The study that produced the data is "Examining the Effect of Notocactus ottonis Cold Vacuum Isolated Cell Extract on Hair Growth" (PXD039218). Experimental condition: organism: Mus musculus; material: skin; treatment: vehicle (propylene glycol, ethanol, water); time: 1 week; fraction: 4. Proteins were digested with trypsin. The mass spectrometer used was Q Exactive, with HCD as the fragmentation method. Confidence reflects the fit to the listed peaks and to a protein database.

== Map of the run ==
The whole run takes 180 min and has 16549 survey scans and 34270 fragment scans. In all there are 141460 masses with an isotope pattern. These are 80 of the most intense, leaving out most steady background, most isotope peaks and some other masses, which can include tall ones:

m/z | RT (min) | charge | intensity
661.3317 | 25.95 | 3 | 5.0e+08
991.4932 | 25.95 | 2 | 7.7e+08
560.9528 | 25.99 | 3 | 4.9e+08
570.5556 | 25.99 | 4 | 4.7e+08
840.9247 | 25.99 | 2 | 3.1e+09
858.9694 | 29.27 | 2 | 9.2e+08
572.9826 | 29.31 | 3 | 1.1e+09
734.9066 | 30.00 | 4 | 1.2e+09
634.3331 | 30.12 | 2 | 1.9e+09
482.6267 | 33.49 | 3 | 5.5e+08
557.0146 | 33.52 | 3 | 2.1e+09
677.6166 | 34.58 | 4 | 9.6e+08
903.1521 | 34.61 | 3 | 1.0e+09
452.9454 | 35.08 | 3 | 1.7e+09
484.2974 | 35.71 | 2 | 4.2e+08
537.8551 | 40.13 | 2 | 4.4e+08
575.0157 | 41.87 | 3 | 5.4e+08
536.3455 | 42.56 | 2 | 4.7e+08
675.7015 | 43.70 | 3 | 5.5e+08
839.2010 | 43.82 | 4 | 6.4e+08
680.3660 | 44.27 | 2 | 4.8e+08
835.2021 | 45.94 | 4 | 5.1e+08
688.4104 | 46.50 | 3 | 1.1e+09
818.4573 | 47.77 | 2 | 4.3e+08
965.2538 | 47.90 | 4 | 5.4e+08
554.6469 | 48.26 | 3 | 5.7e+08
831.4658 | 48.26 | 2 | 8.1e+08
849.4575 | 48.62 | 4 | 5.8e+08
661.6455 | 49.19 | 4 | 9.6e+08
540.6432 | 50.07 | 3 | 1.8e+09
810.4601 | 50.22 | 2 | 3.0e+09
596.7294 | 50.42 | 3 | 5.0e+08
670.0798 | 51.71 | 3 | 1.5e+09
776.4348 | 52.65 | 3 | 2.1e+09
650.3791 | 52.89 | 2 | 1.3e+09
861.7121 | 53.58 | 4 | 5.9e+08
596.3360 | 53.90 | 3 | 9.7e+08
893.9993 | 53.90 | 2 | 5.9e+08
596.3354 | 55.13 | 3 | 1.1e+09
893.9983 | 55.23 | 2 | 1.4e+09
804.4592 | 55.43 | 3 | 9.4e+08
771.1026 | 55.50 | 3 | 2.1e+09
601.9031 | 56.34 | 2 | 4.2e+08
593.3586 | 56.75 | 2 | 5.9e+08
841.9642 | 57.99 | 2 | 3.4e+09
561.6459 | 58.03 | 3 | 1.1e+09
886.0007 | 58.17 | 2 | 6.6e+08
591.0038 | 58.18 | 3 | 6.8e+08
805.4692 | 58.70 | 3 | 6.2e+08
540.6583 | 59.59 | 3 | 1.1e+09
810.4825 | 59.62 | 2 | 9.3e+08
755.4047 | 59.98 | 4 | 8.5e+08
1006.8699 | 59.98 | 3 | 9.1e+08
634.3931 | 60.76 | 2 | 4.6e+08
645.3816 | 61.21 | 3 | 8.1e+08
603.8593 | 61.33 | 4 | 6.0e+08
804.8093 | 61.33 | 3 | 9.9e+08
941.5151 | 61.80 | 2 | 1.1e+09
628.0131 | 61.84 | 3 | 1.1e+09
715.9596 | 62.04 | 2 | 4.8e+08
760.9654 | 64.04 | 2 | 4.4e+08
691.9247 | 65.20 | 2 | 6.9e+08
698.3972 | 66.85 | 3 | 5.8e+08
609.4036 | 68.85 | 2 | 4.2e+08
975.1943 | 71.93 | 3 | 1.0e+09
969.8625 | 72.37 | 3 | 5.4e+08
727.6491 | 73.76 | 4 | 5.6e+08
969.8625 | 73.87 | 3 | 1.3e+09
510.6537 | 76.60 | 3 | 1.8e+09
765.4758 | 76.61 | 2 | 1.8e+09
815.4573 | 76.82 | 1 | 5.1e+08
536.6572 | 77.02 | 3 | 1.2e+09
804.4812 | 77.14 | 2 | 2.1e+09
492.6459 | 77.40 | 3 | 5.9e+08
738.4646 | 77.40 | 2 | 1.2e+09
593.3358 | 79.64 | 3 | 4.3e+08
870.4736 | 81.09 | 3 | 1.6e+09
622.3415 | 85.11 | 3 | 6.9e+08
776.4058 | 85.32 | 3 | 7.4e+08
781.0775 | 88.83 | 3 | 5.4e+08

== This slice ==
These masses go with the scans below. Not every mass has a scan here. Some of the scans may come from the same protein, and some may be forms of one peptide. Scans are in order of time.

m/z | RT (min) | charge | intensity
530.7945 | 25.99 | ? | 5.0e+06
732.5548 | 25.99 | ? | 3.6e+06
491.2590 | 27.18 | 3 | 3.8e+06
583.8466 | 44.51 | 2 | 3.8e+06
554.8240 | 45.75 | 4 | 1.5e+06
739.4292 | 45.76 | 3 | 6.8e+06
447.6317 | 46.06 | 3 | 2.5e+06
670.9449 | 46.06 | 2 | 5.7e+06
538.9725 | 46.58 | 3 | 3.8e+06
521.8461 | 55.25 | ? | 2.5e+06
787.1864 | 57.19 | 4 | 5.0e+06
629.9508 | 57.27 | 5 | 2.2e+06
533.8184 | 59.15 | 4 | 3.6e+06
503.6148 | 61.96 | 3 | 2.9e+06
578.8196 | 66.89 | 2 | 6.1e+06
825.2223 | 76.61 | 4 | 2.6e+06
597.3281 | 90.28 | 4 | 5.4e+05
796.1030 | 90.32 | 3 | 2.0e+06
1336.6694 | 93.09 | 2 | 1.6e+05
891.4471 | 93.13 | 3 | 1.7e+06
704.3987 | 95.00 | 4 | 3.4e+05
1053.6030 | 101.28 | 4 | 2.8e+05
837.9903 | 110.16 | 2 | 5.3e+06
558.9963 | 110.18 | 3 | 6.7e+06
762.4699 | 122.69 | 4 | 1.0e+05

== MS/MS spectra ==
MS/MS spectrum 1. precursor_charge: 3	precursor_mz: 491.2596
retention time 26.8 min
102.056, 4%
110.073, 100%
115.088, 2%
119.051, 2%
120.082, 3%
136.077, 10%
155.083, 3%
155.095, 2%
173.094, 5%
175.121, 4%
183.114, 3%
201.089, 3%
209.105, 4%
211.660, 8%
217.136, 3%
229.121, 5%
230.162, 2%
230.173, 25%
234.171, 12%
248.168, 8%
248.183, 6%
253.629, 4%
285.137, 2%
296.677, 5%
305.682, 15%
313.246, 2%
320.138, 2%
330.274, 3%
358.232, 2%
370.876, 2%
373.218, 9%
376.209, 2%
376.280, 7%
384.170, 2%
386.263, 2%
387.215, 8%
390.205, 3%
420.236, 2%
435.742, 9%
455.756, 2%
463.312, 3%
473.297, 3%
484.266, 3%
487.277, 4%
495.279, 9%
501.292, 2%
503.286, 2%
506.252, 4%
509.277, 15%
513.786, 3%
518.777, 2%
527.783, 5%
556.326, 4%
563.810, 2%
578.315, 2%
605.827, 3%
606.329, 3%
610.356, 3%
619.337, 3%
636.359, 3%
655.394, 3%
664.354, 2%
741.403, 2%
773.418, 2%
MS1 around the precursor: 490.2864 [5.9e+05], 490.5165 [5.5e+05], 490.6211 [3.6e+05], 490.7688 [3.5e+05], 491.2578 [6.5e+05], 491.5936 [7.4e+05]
Proposed peptide: HK[TMT6plex]DYPFHAEV, probability 80%
From: Aldo-keto reductase family 1 member B1 (Akr1b1, P45376, Mus musculus), if the peptide is right
Interpreted peaks:
  102.056 imm. E
  110.073 imm. H
  120.082 imm. F
  136.077 imm. Y
  173.094 internal-AE-CO
  201.089 internal-AE
  209.105 internal-HA
  229.121 y2-H2O
  230.173 cleaved tag
  248.168 b2^2+
  285.137 internal-FH
  296.677 b3-H2O^2+
  305.682 b3^2+
  387.215 b4^2+
  435.742 b5^2+
  473.297 internal-K[TMT6plex]D
  509.277 b6^2+
  610.356 b3
  636.359 internal-K[TMT6plex]DY
  773.418 b4

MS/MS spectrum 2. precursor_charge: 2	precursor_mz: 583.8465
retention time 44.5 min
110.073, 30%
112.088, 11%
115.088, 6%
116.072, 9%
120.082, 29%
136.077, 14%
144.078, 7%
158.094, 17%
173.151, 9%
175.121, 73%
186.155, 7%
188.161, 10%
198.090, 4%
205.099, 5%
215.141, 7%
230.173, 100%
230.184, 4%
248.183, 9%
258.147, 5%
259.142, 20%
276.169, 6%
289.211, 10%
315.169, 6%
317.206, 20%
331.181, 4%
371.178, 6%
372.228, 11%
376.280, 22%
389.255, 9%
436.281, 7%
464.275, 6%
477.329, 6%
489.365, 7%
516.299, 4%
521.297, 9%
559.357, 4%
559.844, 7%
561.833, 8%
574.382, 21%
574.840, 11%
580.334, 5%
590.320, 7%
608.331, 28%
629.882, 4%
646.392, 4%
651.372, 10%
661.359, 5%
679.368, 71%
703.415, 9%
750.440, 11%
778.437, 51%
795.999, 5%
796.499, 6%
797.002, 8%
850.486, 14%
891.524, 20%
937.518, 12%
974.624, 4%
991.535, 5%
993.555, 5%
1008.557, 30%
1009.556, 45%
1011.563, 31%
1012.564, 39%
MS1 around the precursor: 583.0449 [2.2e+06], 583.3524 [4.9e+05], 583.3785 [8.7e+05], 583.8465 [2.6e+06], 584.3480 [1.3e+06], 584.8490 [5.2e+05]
Proposed peptide: [TMT6plex]-SFGSAVLTR, probability 99%
From: Aquaporin-1 (Aqp1, Q02013, Mus musculus)
Interpreted peaks:
  112.088 imm. R-NH3
  120.082 imm. F
  158.094 y1-NH3
  175.121 y1
  205.099 internal-FG
  215.141 internal-LT
  230.173 cleaved tag
  258.147 internal-SAV
  259.142 y2-NH3
  276.169 y2
  289.211 a1
  315.169 internal-GSAV
  317.206 b1
  372.228 y3-NH3
  389.255 y3
  436.281 a2
  464.275 b2
  521.297 b3
  559.357 y5
  574.840 precursor-H2O^2+
  580.334 a4
  590.320 b4-H2O
  608.331 b4
  646.392 y6
  651.372 a5
  661.359 b5-H2O
  679.368 b5
  703.415 y7
  750.440 a6
  778.437 b6
  850.486 y8
  891.524 b7

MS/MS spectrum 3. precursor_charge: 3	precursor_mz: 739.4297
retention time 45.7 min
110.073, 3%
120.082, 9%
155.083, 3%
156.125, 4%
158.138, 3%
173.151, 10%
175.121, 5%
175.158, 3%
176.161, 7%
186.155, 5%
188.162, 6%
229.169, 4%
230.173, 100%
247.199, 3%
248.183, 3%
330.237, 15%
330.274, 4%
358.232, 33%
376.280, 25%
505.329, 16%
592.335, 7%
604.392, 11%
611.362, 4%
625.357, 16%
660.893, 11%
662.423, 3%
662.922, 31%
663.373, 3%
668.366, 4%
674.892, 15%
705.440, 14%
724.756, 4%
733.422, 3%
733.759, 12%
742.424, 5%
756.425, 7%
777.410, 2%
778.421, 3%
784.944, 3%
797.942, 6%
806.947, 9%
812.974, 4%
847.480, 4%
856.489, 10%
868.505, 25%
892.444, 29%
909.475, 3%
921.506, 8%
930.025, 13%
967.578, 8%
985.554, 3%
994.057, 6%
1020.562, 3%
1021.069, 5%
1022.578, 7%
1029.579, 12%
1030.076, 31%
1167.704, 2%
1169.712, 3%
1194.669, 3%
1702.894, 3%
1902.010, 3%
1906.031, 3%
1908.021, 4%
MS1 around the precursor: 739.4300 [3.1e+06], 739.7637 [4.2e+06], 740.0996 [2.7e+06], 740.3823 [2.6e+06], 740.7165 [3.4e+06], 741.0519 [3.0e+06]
Proposed peptide: [TMT6plex]-QFSANDK[TMT6plex]VYTVEK[TMT6plex], probability 99%
From: Phosphoglucomutase-1 (Pgm1, Q9D0F9, Mus musculus)
Interpreted peaks:
  120.082 imm. F
  230.173 cleaved tag
  330.237 a1
  358.232 b1
  376.280 y1
  592.335 b3
  604.392 y3
  625.357 b7^2+
  662.922 y7^2+
  663.373 b4
  674.892 b8^2+
  705.440 y4
  733.422 precursor-H2O^3+
  733.759 precursor-NH3^3+
  756.425 b9^2+
  777.410 b5
  797.942 b10-H2O^2+
  806.947 b10^2+
  812.974 y10^2+
  847.480 b11-H2O^2+
  856.489 b11^2+
  868.505 y5
  892.444 b6
  921.506 y12-NH3^2+
  930.025 y12^2+
  967.578 y6

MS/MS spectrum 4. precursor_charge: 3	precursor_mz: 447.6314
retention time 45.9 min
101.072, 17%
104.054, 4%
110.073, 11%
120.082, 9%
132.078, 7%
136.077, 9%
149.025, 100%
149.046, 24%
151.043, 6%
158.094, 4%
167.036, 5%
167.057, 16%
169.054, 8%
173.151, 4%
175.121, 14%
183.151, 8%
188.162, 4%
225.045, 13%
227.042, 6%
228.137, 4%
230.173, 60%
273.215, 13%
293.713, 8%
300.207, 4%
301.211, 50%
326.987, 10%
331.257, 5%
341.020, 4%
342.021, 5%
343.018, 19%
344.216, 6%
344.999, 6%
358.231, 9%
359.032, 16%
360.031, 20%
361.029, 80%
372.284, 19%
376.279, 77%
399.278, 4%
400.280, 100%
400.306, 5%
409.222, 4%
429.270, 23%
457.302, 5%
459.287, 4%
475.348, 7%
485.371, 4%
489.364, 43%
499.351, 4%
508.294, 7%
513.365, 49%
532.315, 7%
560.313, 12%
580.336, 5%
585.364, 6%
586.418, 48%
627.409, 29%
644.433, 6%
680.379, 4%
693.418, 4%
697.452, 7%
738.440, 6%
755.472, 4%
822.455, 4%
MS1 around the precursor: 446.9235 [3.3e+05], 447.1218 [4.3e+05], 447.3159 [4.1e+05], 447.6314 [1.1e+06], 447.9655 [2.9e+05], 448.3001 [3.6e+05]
Proposed peptide: [TMT6plex]-AVLNQPLK[TMT6plex], probability 99%
From: SEC24 homolog D, COPII coat complex component (Sec24d, Q6NXL1, Mus musculus)
Interpreted peaks:
  101.072 imm. Q
  228.137 internal-LN
  230.173 cleaved tag
  273.215 a1
  293.713 y3^2+
  301.211 b1
  372.284 a2
  376.279 y1
  400.280 b2
  485.371 a3
  489.364 y2
  513.365 b3
  586.418 y3
  627.409 b4
  697.452 y4-NH3
  738.440 b5-NH3
  755.472 b5

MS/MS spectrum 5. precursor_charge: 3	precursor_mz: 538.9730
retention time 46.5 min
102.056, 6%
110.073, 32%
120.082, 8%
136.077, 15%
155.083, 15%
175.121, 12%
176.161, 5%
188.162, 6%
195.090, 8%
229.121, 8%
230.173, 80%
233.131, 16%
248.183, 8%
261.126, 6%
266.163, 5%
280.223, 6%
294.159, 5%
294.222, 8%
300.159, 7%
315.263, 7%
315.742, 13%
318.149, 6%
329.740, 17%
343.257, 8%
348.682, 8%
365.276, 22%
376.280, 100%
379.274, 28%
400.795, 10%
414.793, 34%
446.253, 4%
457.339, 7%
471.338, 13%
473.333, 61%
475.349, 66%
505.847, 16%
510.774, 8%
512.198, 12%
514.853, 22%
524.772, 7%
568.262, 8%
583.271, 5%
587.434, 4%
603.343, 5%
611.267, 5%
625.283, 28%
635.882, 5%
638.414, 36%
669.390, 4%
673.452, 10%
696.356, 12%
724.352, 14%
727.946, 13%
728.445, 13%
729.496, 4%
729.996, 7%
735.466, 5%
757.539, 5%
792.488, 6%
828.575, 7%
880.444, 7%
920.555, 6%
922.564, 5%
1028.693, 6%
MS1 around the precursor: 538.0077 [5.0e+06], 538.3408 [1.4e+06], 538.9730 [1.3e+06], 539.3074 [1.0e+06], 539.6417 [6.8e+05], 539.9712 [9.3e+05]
Proposed peptide: IDAMHGVVGPYVK[TMT6plex], probability 99%
From: Phosphoglucomutase-1 (Pgm1, Q9D0F9, Mus musculus)
Interpreted peaks:
  110.073 imm. H
  136.077 imm. Y
  229.121 b2
  230.173 cleaved tag
  294.159 internal-HGV
  300.159 b3
  318.149 internal-GPY
  376.280 y1
  457.339 y2-H2O
  475.349 y2
  568.262 b5
  625.283 b6
  638.414 y3
  696.356 a7
  724.352 b7
  735.466 y4
  792.488 y5
  880.444 b9

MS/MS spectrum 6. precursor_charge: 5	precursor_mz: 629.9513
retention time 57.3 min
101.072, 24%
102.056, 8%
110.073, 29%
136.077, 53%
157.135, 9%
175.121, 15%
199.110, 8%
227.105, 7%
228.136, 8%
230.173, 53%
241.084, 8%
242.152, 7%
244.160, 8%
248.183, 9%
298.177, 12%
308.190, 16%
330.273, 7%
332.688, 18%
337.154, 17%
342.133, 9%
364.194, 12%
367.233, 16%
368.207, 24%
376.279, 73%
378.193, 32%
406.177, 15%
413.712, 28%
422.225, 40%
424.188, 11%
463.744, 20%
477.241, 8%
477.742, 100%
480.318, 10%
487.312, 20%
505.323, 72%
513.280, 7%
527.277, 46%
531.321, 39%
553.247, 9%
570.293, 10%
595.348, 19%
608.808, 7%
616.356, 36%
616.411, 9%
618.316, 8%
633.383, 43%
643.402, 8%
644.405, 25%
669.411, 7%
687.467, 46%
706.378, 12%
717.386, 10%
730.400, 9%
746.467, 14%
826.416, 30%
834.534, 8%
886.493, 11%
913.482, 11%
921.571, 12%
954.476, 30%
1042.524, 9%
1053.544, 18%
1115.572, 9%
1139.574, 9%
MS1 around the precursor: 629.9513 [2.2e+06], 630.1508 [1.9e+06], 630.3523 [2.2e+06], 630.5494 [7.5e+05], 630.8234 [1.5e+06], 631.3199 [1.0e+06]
Proposed peptide: [TMT6plex]-HIDC[Carbamidomethyl]AQVYQNEK[TMT6plex]EVGVALQEK[TMT6plex], probability 99%
From: Aldo-keto reductase family 1 member B1 (Akr1b1, P45376, Mus musculus)
Interpreted peaks:
  101.072 imm. Q
  102.056 imm. E
  110.073 imm. H
  136.077 imm. Y
  228.136 internal-QV
  230.173 cleaved tag
  242.152 internal-LQ
  244.160 y2-H2O^2+
  298.177 b3^2+
  308.190 y3-H2O^2+
  367.233 b1
  376.279 y1
  378.193 b4^2+
  406.177 internal-YQN
  413.712 b5^2+
  477.742 b6^2+
  480.318 b2
  487.312 y2-H2O
  505.323 y2
  527.277 b7^2+
  595.348 b3
  608.808 b8^2+
  616.356 y3-NH3
  633.383 y3
  643.402 internal-K[TMT6plex]EVG
  730.400 internal-NEK[TMT6plex]E
  746.467 y4
  826.416 b5
  954.476 b6
  1053.544 b7
  1115.572 b15^2+

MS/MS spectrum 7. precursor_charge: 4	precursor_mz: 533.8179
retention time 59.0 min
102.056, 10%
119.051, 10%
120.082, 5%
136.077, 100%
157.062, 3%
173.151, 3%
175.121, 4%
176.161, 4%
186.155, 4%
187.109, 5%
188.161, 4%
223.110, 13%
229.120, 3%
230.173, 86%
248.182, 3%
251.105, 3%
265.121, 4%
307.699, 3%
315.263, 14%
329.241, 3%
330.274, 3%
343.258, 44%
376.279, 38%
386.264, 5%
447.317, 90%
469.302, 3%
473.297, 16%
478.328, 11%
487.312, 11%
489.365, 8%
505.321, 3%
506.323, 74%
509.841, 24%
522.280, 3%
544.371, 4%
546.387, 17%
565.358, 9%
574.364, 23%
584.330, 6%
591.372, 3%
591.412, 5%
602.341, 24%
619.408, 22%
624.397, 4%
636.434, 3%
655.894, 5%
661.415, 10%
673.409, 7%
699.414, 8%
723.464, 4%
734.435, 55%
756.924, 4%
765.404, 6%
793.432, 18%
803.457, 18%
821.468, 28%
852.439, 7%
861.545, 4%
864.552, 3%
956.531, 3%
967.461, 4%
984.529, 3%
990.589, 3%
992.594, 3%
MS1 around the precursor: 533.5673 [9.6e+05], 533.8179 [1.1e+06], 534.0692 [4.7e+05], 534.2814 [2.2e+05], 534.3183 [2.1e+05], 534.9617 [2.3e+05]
Proposed peptide: [TMT6plex]-LYIDSYEK[TMT6plex]DVAK[TMT6plex] at M+1, probability 99%
From: Phosphoglucomutase-1 (Pgm1, Q9D0F9, Mus musculus)
Interpreted peaks:
  102.056 imm. E
  136.077 imm. Y
  223.110 internal-SY-CO
  229.120 internal-ID
  230.173 cleaved tag
  251.105 internal-SY
  315.263 a1
  343.258 b1
  376.279 y1
  447.317 y2
  469.302 internal-EK[TMT6plex]-H2O
  473.297 internal-K[TMT6plex]D
  478.328 a2
  487.312 internal-EK[TMT6plex]
  506.323 b2
  509.841 y5^2+
  546.387 y3
  565.358 y6-H2O^2+
  574.364 y6^2+
  584.330 internal-EK[TMT6plex]D-H2O
  591.412 a3
  602.341 internal-EK[TMT6plex]D
  619.408 b3
  655.894 y7^2+
  661.415 y4
  699.414 y8^2+
  734.435 b4
  756.924 y9^2+
  765.404 internal-YEK[TMT6plex]D
  793.432 b9^2+
  803.457 b5-H2O
  821.468 b5
  984.529 b6

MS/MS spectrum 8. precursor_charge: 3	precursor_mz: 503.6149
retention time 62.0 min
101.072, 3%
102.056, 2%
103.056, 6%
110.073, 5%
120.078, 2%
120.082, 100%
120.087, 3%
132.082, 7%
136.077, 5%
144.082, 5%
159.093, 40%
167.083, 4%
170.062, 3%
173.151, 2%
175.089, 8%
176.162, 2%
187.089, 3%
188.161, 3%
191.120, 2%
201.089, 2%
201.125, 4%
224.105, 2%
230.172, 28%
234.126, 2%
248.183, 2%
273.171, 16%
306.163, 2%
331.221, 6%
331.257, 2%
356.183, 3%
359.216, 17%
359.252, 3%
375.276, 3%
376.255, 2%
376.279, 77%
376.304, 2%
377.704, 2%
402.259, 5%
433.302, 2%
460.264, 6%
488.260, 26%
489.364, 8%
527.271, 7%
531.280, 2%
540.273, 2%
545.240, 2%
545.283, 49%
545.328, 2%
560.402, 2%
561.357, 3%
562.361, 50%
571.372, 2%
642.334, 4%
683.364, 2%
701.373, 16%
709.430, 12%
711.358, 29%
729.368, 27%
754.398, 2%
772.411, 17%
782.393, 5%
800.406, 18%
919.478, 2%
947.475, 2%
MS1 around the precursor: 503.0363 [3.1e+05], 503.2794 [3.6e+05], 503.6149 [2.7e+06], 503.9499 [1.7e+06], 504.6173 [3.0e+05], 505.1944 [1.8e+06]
Proposed peptide: [TMT6plex]-EEGPSAFWK[TMT6plex], probability 99%
From: Electrogenic aspartate/glutamate antiporter SLC25A12, mitochondrial (Slc25a12, Q8BH59, Mus musculus)
Interpreted peaks:
  102.056 imm. E
  120.082 imm. F
  159.093 imm. W
  230.172 cleaved tag
  273.171 y2-NH3^2+
  331.221 a1
  359.216 b1
  359.252 y1-NH3
  376.279 y1
  460.264 a2
  488.260 b2
  527.271 b3-H2O
  545.283 b3
  545.328 y2-NH3
  562.361 y2
  642.334 b4
  701.373 a5
  709.430 y3
  711.358 b5-H2O
  729.368 b5
  772.411 a6
  782.393 b6-H2O
  800.406 b6
  919.478 a7
  947.475 b7

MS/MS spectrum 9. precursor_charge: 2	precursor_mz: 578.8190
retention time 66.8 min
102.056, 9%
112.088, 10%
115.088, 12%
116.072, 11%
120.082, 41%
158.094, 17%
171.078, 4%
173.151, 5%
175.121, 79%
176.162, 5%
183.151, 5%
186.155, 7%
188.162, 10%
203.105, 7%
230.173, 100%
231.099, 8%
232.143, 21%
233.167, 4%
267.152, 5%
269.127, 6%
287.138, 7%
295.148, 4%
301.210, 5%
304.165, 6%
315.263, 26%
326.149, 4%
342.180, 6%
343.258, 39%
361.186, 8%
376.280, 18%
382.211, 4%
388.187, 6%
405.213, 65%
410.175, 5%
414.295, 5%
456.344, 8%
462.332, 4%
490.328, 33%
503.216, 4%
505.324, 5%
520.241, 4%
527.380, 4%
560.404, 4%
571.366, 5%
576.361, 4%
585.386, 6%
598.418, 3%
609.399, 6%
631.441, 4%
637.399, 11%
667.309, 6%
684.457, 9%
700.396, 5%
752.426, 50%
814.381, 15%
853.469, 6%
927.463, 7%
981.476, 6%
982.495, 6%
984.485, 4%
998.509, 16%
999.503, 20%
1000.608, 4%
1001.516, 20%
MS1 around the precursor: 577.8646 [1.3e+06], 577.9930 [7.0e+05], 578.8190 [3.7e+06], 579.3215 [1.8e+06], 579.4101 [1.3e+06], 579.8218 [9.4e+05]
Proposed peptide: [TMT6plex]-LFFDTER, probability 99%
From: 5-hydroxyisourate hydrolase (Urah, Q9CRB3, Mus musculus)
Interpreted peaks:
  102.056 imm. E
  112.088 imm. R-NH3
  120.082 imm. F
  158.094 y1-NH3
  175.121 y1
  203.105 internal-TE-CO
  230.173 cleaved tag
  231.099 internal-TE
  267.152 internal-FF-CO
  287.138 y2-NH3
  295.148 internal-FF
  304.165 y2
  315.263 a1
  343.258 b1
  388.187 y3-NH3
  405.213 y3
  410.175 internal-FFD
  462.332 a2
  490.328 b2
  503.216 y4-NH3
  520.241 y4
  609.399 a3
  637.399 b3
  667.309 y5
  752.426 b4
  814.381 y6
  853.469 b5
Looks chimeric with: [TMT6plex]-ALLALAK[TMT6plex] (2+, m/z 579.41): y1 376.280, b2 414.295, b3 527.380, y3 560.404, b4 598.418, y4 631.441

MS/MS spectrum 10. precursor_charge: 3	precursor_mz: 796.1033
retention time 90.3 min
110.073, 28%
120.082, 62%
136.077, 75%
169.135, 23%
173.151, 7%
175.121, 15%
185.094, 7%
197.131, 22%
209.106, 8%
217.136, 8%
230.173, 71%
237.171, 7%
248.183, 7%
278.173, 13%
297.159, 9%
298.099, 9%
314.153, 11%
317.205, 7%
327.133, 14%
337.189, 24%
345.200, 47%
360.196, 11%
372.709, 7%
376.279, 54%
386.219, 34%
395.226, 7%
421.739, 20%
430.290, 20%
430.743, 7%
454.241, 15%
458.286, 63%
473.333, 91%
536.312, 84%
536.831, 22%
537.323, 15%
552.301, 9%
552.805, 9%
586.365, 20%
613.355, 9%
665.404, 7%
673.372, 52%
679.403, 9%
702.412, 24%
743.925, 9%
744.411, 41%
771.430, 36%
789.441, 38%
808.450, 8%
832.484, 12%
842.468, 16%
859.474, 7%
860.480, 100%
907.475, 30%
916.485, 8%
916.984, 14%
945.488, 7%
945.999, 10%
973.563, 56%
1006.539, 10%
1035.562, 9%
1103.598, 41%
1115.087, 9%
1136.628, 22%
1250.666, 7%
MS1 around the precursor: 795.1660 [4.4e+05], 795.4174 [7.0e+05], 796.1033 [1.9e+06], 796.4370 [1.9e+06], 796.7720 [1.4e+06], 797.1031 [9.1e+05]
Proposed peptide: [TMT6plex]-DIPFSAIYFPVYAHC[Carbamidomethyl]K[TMT6plex], probability 99%
From: Electrogenic aspartate/glutamate antiporter SLC25A12, mitochondrial (Slc25a12, Q8BH59, Mus musculus)
Interpreted peaks:
  110.073 imm. H
  120.082 imm. F
  136.077 imm. Y
  169.135 internal-PV-CO
  197.131 internal-PV
  209.106 internal-AH
  230.173 cleaved tag
  298.099 internal-HC[Carbamidomethyl]
  317.205 a1
  337.189 y3^2+
  345.200 b1
  360.196 internal-PVY
  372.709 y4^2+
  376.279 y1
  430.290 a2
  454.241 y5^2+
  458.286 b2
  536.312 y2
  537.323 b3-H2O
  552.301 y7^2+
  552.805 y7^2+ isotope
  673.372 y3
  702.412 b4
  744.411 y4
  771.430 b5-H2O
  789.441 b5
  832.484 a6
  842.468 b6-H2O
  860.480 b6
  907.475 y5
  916.485 y13^2+
  916.984 b14-H2O^2+
  973.563 b7
  1006.539 y6
  1103.598 y7
  1136.628 b8
  1250.666 y8

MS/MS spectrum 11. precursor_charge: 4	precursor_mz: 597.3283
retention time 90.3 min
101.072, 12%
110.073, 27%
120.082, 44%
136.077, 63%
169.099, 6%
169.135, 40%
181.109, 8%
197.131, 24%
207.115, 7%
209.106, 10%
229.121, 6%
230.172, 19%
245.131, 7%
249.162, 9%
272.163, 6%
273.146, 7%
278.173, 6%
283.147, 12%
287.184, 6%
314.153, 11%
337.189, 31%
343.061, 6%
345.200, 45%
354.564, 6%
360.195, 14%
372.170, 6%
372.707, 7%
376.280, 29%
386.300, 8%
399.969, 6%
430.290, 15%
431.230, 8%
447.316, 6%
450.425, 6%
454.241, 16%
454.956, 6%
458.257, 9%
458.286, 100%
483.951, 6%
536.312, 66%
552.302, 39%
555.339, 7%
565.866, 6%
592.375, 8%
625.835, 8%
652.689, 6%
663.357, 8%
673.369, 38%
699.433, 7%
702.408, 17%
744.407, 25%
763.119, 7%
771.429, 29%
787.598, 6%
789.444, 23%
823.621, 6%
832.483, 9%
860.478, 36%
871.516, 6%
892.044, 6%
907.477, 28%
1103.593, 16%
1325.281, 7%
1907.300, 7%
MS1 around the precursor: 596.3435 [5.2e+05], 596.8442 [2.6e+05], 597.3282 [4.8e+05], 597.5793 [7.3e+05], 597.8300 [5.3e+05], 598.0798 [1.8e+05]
Same neutral mass as scan 10, at another charge and at about the same time. The peaks in common include that scan's y3, y3^2+, y4, y4^2+, y5, y5^2+, y7 and y7^2+.
Proposed peptide: [TMT6plex]-DIPFSAIYFPVYAHC[Carbamidomethyl]K[TMT6plex], probability 99%
From: Electrogenic aspartate/glutamate antiporter SLC25A12, mitochondrial (Slc25a12, Q8BH59, Mus musculus)
Interpreted peaks:
  110.073 imm. H
  120.082 imm. F
  136.077 imm. Y
  169.135 internal-PV-CO
  181.109 internal-AH-CO
  197.131 internal-PV
  209.106 internal-AH
  230.172 cleaved tag
  245.131 internal-PF
  272.163 internal-SAI
  337.189 y3^2+
  345.200 b1
  360.195 internal-PVY
  372.170 internal-YAH
  372.707 y4^2+
  376.280 y1
  430.290 a2
  431.230 internal-PVYA
  454.241 y5^2+
  458.286 b2
  536.312 y2
  552.302 y7^2+
  555.339 b3
  625.835 y8^2+
  673.369 y3
  702.408 b4
  744.407 y4
  771.429 b5-H2O
  789.444 b5
  832.483 a6
  860.478 b6
  907.477 y5
  1103.593 y7

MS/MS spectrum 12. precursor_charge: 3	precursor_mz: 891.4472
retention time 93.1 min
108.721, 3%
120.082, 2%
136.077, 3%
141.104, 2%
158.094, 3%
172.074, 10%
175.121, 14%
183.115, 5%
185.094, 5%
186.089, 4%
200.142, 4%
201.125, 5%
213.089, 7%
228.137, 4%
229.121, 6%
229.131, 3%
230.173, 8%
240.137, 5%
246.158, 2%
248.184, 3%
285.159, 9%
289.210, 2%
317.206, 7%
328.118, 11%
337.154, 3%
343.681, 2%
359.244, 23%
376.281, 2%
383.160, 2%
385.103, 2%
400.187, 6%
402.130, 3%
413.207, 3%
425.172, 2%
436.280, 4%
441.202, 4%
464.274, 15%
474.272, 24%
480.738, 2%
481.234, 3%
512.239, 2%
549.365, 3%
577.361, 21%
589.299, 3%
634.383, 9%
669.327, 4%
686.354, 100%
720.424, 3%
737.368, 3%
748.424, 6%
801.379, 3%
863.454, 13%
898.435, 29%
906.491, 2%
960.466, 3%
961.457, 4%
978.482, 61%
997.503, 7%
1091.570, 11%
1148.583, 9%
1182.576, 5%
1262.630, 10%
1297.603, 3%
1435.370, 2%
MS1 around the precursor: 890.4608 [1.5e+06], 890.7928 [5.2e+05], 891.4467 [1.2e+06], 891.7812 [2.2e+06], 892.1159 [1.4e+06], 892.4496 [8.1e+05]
Proposed peptide: [TMT6plex]-SFLGNDDIGNLDGQVPDPDDLAR, probability 99%
From: E3 SUMO-protein ligase RanBP2 (Ranbp2, Q9ERU9, Mus musculus)
Interpreted peaks:
  120.082 imm. F
  158.094 y1-NH3
  172.074 internal-GN
  175.121 y1
  185.094 internal-PD-CO
  186.089 internal-GQ
  200.142 internal-NL-CO
  201.125 internal-DI-CO
  213.089 internal-PD
  228.137 internal-NL
  229.121 internal-DI
  229.131 y2-NH3
  230.173 cleaved tag
  246.158 y2
  285.159 internal-LGN
  289.210 a1
  317.206 b1
  328.118 internal-DPD
  343.681 y6^2+
  359.244 y3
  400.187 internal-LGND
  402.130 internal-GNDD
  425.172 internal-PDPD
  436.280 a2
  441.202 internal-PDDL
  464.274 b2
  474.272 y4
  512.239 internal-PDDLA
  549.365 a3
  577.361 b3
  589.299 y5
  634.383 b4
  669.327 y6-NH3
  686.354 y6
  748.424 b5
  801.379 y7
  863.454 b6
  898.435 y8
  960.466 b7-H2O
  961.457 b7-NH3
  978.482 b7
  997.503 y9
  1091.570 b8
  1148.583 b9
  1182.576 y11
  1262.630 b10
  1297.603 y12

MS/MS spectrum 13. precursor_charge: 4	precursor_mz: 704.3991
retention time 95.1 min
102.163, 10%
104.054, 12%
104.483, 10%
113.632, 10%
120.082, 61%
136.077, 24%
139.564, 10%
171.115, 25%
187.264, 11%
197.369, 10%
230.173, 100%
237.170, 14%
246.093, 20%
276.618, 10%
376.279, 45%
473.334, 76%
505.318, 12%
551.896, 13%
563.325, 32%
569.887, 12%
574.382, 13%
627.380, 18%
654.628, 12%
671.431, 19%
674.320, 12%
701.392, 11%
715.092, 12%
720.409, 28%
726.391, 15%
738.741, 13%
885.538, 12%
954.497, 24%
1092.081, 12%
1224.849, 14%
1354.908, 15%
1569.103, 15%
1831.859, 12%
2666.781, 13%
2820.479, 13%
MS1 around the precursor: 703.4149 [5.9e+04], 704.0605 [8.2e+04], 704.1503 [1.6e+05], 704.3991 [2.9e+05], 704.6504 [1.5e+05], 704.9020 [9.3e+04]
Proposed peptide: [TMT6plex]-WFYIDFGGLK[TMT6plex]PSGSEPTPK[TMT6plex] at M+1, probability 90%
From: Electrogenic aspartate/glutamate antiporter SLC25A12, mitochondrial (Slc25a12, Q8BH59, Mus musculus)
Interpreted peaks:
  120.082 imm. F
  136.077 imm. Y
  171.115 internal-GL
  230.173 cleaved tag
  237.170 y2^2+
  376.279 y1
  473.334 y2
  563.325 b2
  574.382 y3
  671.431 y4
  726.391 b3
  954.497 b5

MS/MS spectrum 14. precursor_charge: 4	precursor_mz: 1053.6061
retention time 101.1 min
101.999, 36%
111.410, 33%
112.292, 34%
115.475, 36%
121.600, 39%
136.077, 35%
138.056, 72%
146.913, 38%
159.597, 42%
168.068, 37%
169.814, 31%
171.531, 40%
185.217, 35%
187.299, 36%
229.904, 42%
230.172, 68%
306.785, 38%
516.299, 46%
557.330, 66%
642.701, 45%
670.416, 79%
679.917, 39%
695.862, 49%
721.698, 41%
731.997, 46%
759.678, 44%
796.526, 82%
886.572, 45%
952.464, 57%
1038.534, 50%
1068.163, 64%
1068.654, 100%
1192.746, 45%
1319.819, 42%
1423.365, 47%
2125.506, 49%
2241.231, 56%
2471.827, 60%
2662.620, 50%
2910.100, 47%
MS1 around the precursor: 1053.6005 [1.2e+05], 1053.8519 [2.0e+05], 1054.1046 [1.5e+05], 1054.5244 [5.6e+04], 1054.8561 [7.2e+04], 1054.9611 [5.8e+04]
Proposed peptide: [TMT6plex]-QAQIPLAAVIK[TMT6plex]PFADIPPNETPLYLVNHGESGPVR at M+1, probability 60%
From: SEC24 homolog D, COPII coat complex component (Sec24d, Q6NXL1, Mus musculus), if the peptide is right
Interpreted peaks:
  136.077 imm. Y
  230.172 cleaved tag
  557.330 b3
  670.416 b4
  796.526 b11^2+
  952.464 y9
  1038.534 y19^2+
  1068.163 b16^2+

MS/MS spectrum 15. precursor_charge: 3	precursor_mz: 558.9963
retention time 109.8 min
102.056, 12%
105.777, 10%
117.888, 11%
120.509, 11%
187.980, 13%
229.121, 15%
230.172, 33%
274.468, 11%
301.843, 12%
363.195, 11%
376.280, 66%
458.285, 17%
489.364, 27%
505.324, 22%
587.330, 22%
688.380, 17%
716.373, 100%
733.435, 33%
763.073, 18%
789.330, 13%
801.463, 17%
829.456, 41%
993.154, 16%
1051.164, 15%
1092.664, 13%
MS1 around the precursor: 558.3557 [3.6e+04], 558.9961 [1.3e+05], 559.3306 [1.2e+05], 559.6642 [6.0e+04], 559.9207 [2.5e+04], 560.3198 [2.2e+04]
Proposed peptide: [TMT6plex]-DIEEIIDELK[TMT6plex], probability 99%
From: NADH dehydrogenase [ubiquinone] flavoprotein 2, mitochondrial (Ndufv2, Q9D6J6, Mus musculus)
Interpreted peaks:
  102.056 imm. E
  229.121 internal-ID
  230.172 cleaved tag
  376.280 y1
  458.285 b2
  489.364 y2
  587.330 b3
  688.380 a4
  716.373 b4
  733.435 y4
  801.463 a5
  829.456 b5

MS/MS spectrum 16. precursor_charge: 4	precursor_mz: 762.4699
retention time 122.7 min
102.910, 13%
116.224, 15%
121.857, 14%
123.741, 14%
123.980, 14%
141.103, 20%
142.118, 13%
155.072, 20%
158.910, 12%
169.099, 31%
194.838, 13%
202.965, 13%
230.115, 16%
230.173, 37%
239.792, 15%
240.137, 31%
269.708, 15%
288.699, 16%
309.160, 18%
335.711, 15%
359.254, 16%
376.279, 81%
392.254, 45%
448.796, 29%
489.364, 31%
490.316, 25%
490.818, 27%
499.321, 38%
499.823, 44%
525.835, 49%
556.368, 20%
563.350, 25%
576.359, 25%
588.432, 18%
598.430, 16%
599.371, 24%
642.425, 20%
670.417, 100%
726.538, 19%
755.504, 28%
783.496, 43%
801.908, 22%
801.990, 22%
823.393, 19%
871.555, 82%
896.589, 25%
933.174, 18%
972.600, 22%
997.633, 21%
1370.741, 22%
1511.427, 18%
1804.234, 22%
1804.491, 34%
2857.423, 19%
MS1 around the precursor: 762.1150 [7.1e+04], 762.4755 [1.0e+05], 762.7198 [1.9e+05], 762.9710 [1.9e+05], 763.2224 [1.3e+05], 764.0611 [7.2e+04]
Proposed peptide: [TMT6plex]-VGGINLLTAGALAGVPAASLVTPADVIK[TMT6plex], probability 90%
From: Electrogenic aspartate/glutamate antiporter SLC25A12, mitochondrial (Slc25a12, Q8BH59, Mus musculus)
Interpreted peaks:
  230.115 internal-TAG
  230.173 cleaved tag
  240.137 internal-PAA
  359.254 y1-NH3
  376.279 y1
  489.364 y2
  556.368 b4
  588.432 y3
  670.417 b5
  755.504 a6
  783.496 b6
  871.555 y6
  896.589 b7
  972.600 y7
  997.633 b8

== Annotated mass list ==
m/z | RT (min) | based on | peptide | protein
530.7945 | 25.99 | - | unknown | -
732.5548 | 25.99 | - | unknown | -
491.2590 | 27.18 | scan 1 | HK[TMT6plex]DYPFHAEV (uncertain) | Akr1b1, if the peptide is right
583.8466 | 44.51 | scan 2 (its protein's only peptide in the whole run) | [TMT6plex]-SFGSAVLTR | Aqp1 (rests on one peptide)
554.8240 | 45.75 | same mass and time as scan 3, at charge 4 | [TMT6plex]-QFSANDK[TMT6plex]VYTVEK[TMT6plex] | Pgm1
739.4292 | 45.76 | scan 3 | [TMT6plex]-QFSANDK[TMT6plex]VYTVEK[TMT6plex] | Pgm1
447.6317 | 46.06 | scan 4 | [TMT6plex]-AVLNQPLK[TMT6plex] | Sec24d
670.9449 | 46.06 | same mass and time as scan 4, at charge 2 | [TMT6plex]-AVLNQPLK[TMT6plex] | Sec24d
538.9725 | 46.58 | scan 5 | IDAMHGVVGPYVK[TMT6plex] | Pgm1
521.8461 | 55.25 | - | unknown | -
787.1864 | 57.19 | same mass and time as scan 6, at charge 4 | [TMT6plex]-HIDC[Carbamidomethyl]AQVYQNEK[TMT6plex]EVGVALQEK[TMT6plex] | Akr1b1
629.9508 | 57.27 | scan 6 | [TMT6plex]-HIDC[Carbamidomethyl]AQVYQNEK[TMT6plex]EVGVALQEK[TMT6plex] | Akr1b1
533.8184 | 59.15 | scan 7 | [TMT6plex]-LYIDSYEK[TMT6plex]DVAK[TMT6plex] at M+1 | Pgm1
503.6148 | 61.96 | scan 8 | [TMT6plex]-EEGPSAFWK[TMT6plex] | Slc25a12
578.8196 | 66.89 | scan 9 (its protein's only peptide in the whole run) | [TMT6plex]-LFFDTER | Urah (rests on one peptide)
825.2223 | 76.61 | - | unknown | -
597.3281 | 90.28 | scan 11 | [TMT6plex]-DIPFSAIYFPVYAHC[Carbamidomethyl]K[TMT6plex] | Slc25a12
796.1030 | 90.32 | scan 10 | [TMT6plex]-DIPFSAIYFPVYAHC[Carbamidomethyl]K[TMT6plex] | Slc25a12
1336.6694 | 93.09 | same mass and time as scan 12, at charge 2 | [TMT6plex]-SFLGNDDIGNLDGQVPDPDDLAR | Ranbp2
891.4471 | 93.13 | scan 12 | [TMT6plex]-SFLGNDDIGNLDGQVPDPDDLAR | Ranbp2
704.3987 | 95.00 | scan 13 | [TMT6plex]-WFYIDFGGLK[TMT6plex]PSGSEPTPK[TMT6plex] at M+1 | Slc25a12
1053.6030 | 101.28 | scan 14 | [TMT6plex]-QAQIPLAAVIK[TMT6plex]PFADIPPNETPLYLVNHGESGPVR at M+1 (uncertain) | Sec24d, if the peptide is right
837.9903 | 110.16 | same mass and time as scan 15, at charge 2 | [TMT6plex]-DIEEIIDELK[TMT6plex] | Ndufv2
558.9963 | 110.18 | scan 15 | [TMT6plex]-DIEEIIDELK[TMT6plex] | Ndufv2
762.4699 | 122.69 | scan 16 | [TMT6plex]-VGGINLLTAGALAGVPAASLVTPADVIK[TMT6plex] | Slc25a12

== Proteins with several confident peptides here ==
- Scans 3, 5 and 7: 3 peptides of Phosphoglucomutase-1 (Pgm1, Q9D0F9, Mus musculus). These scans cover residues 222-234, 458-470 and 516-527 of its 562 residues.
- Scans 8, 10, 11, 13 and 16: 4 peptides of Electrogenic aspartate/glutamate antiporter SLC25A12, mitochondrial (Slc25a12, Q8BH59, Mus musculus). These scans cover residues 491-506, 516-543, 570-578 and 604-622 of its 677 residues.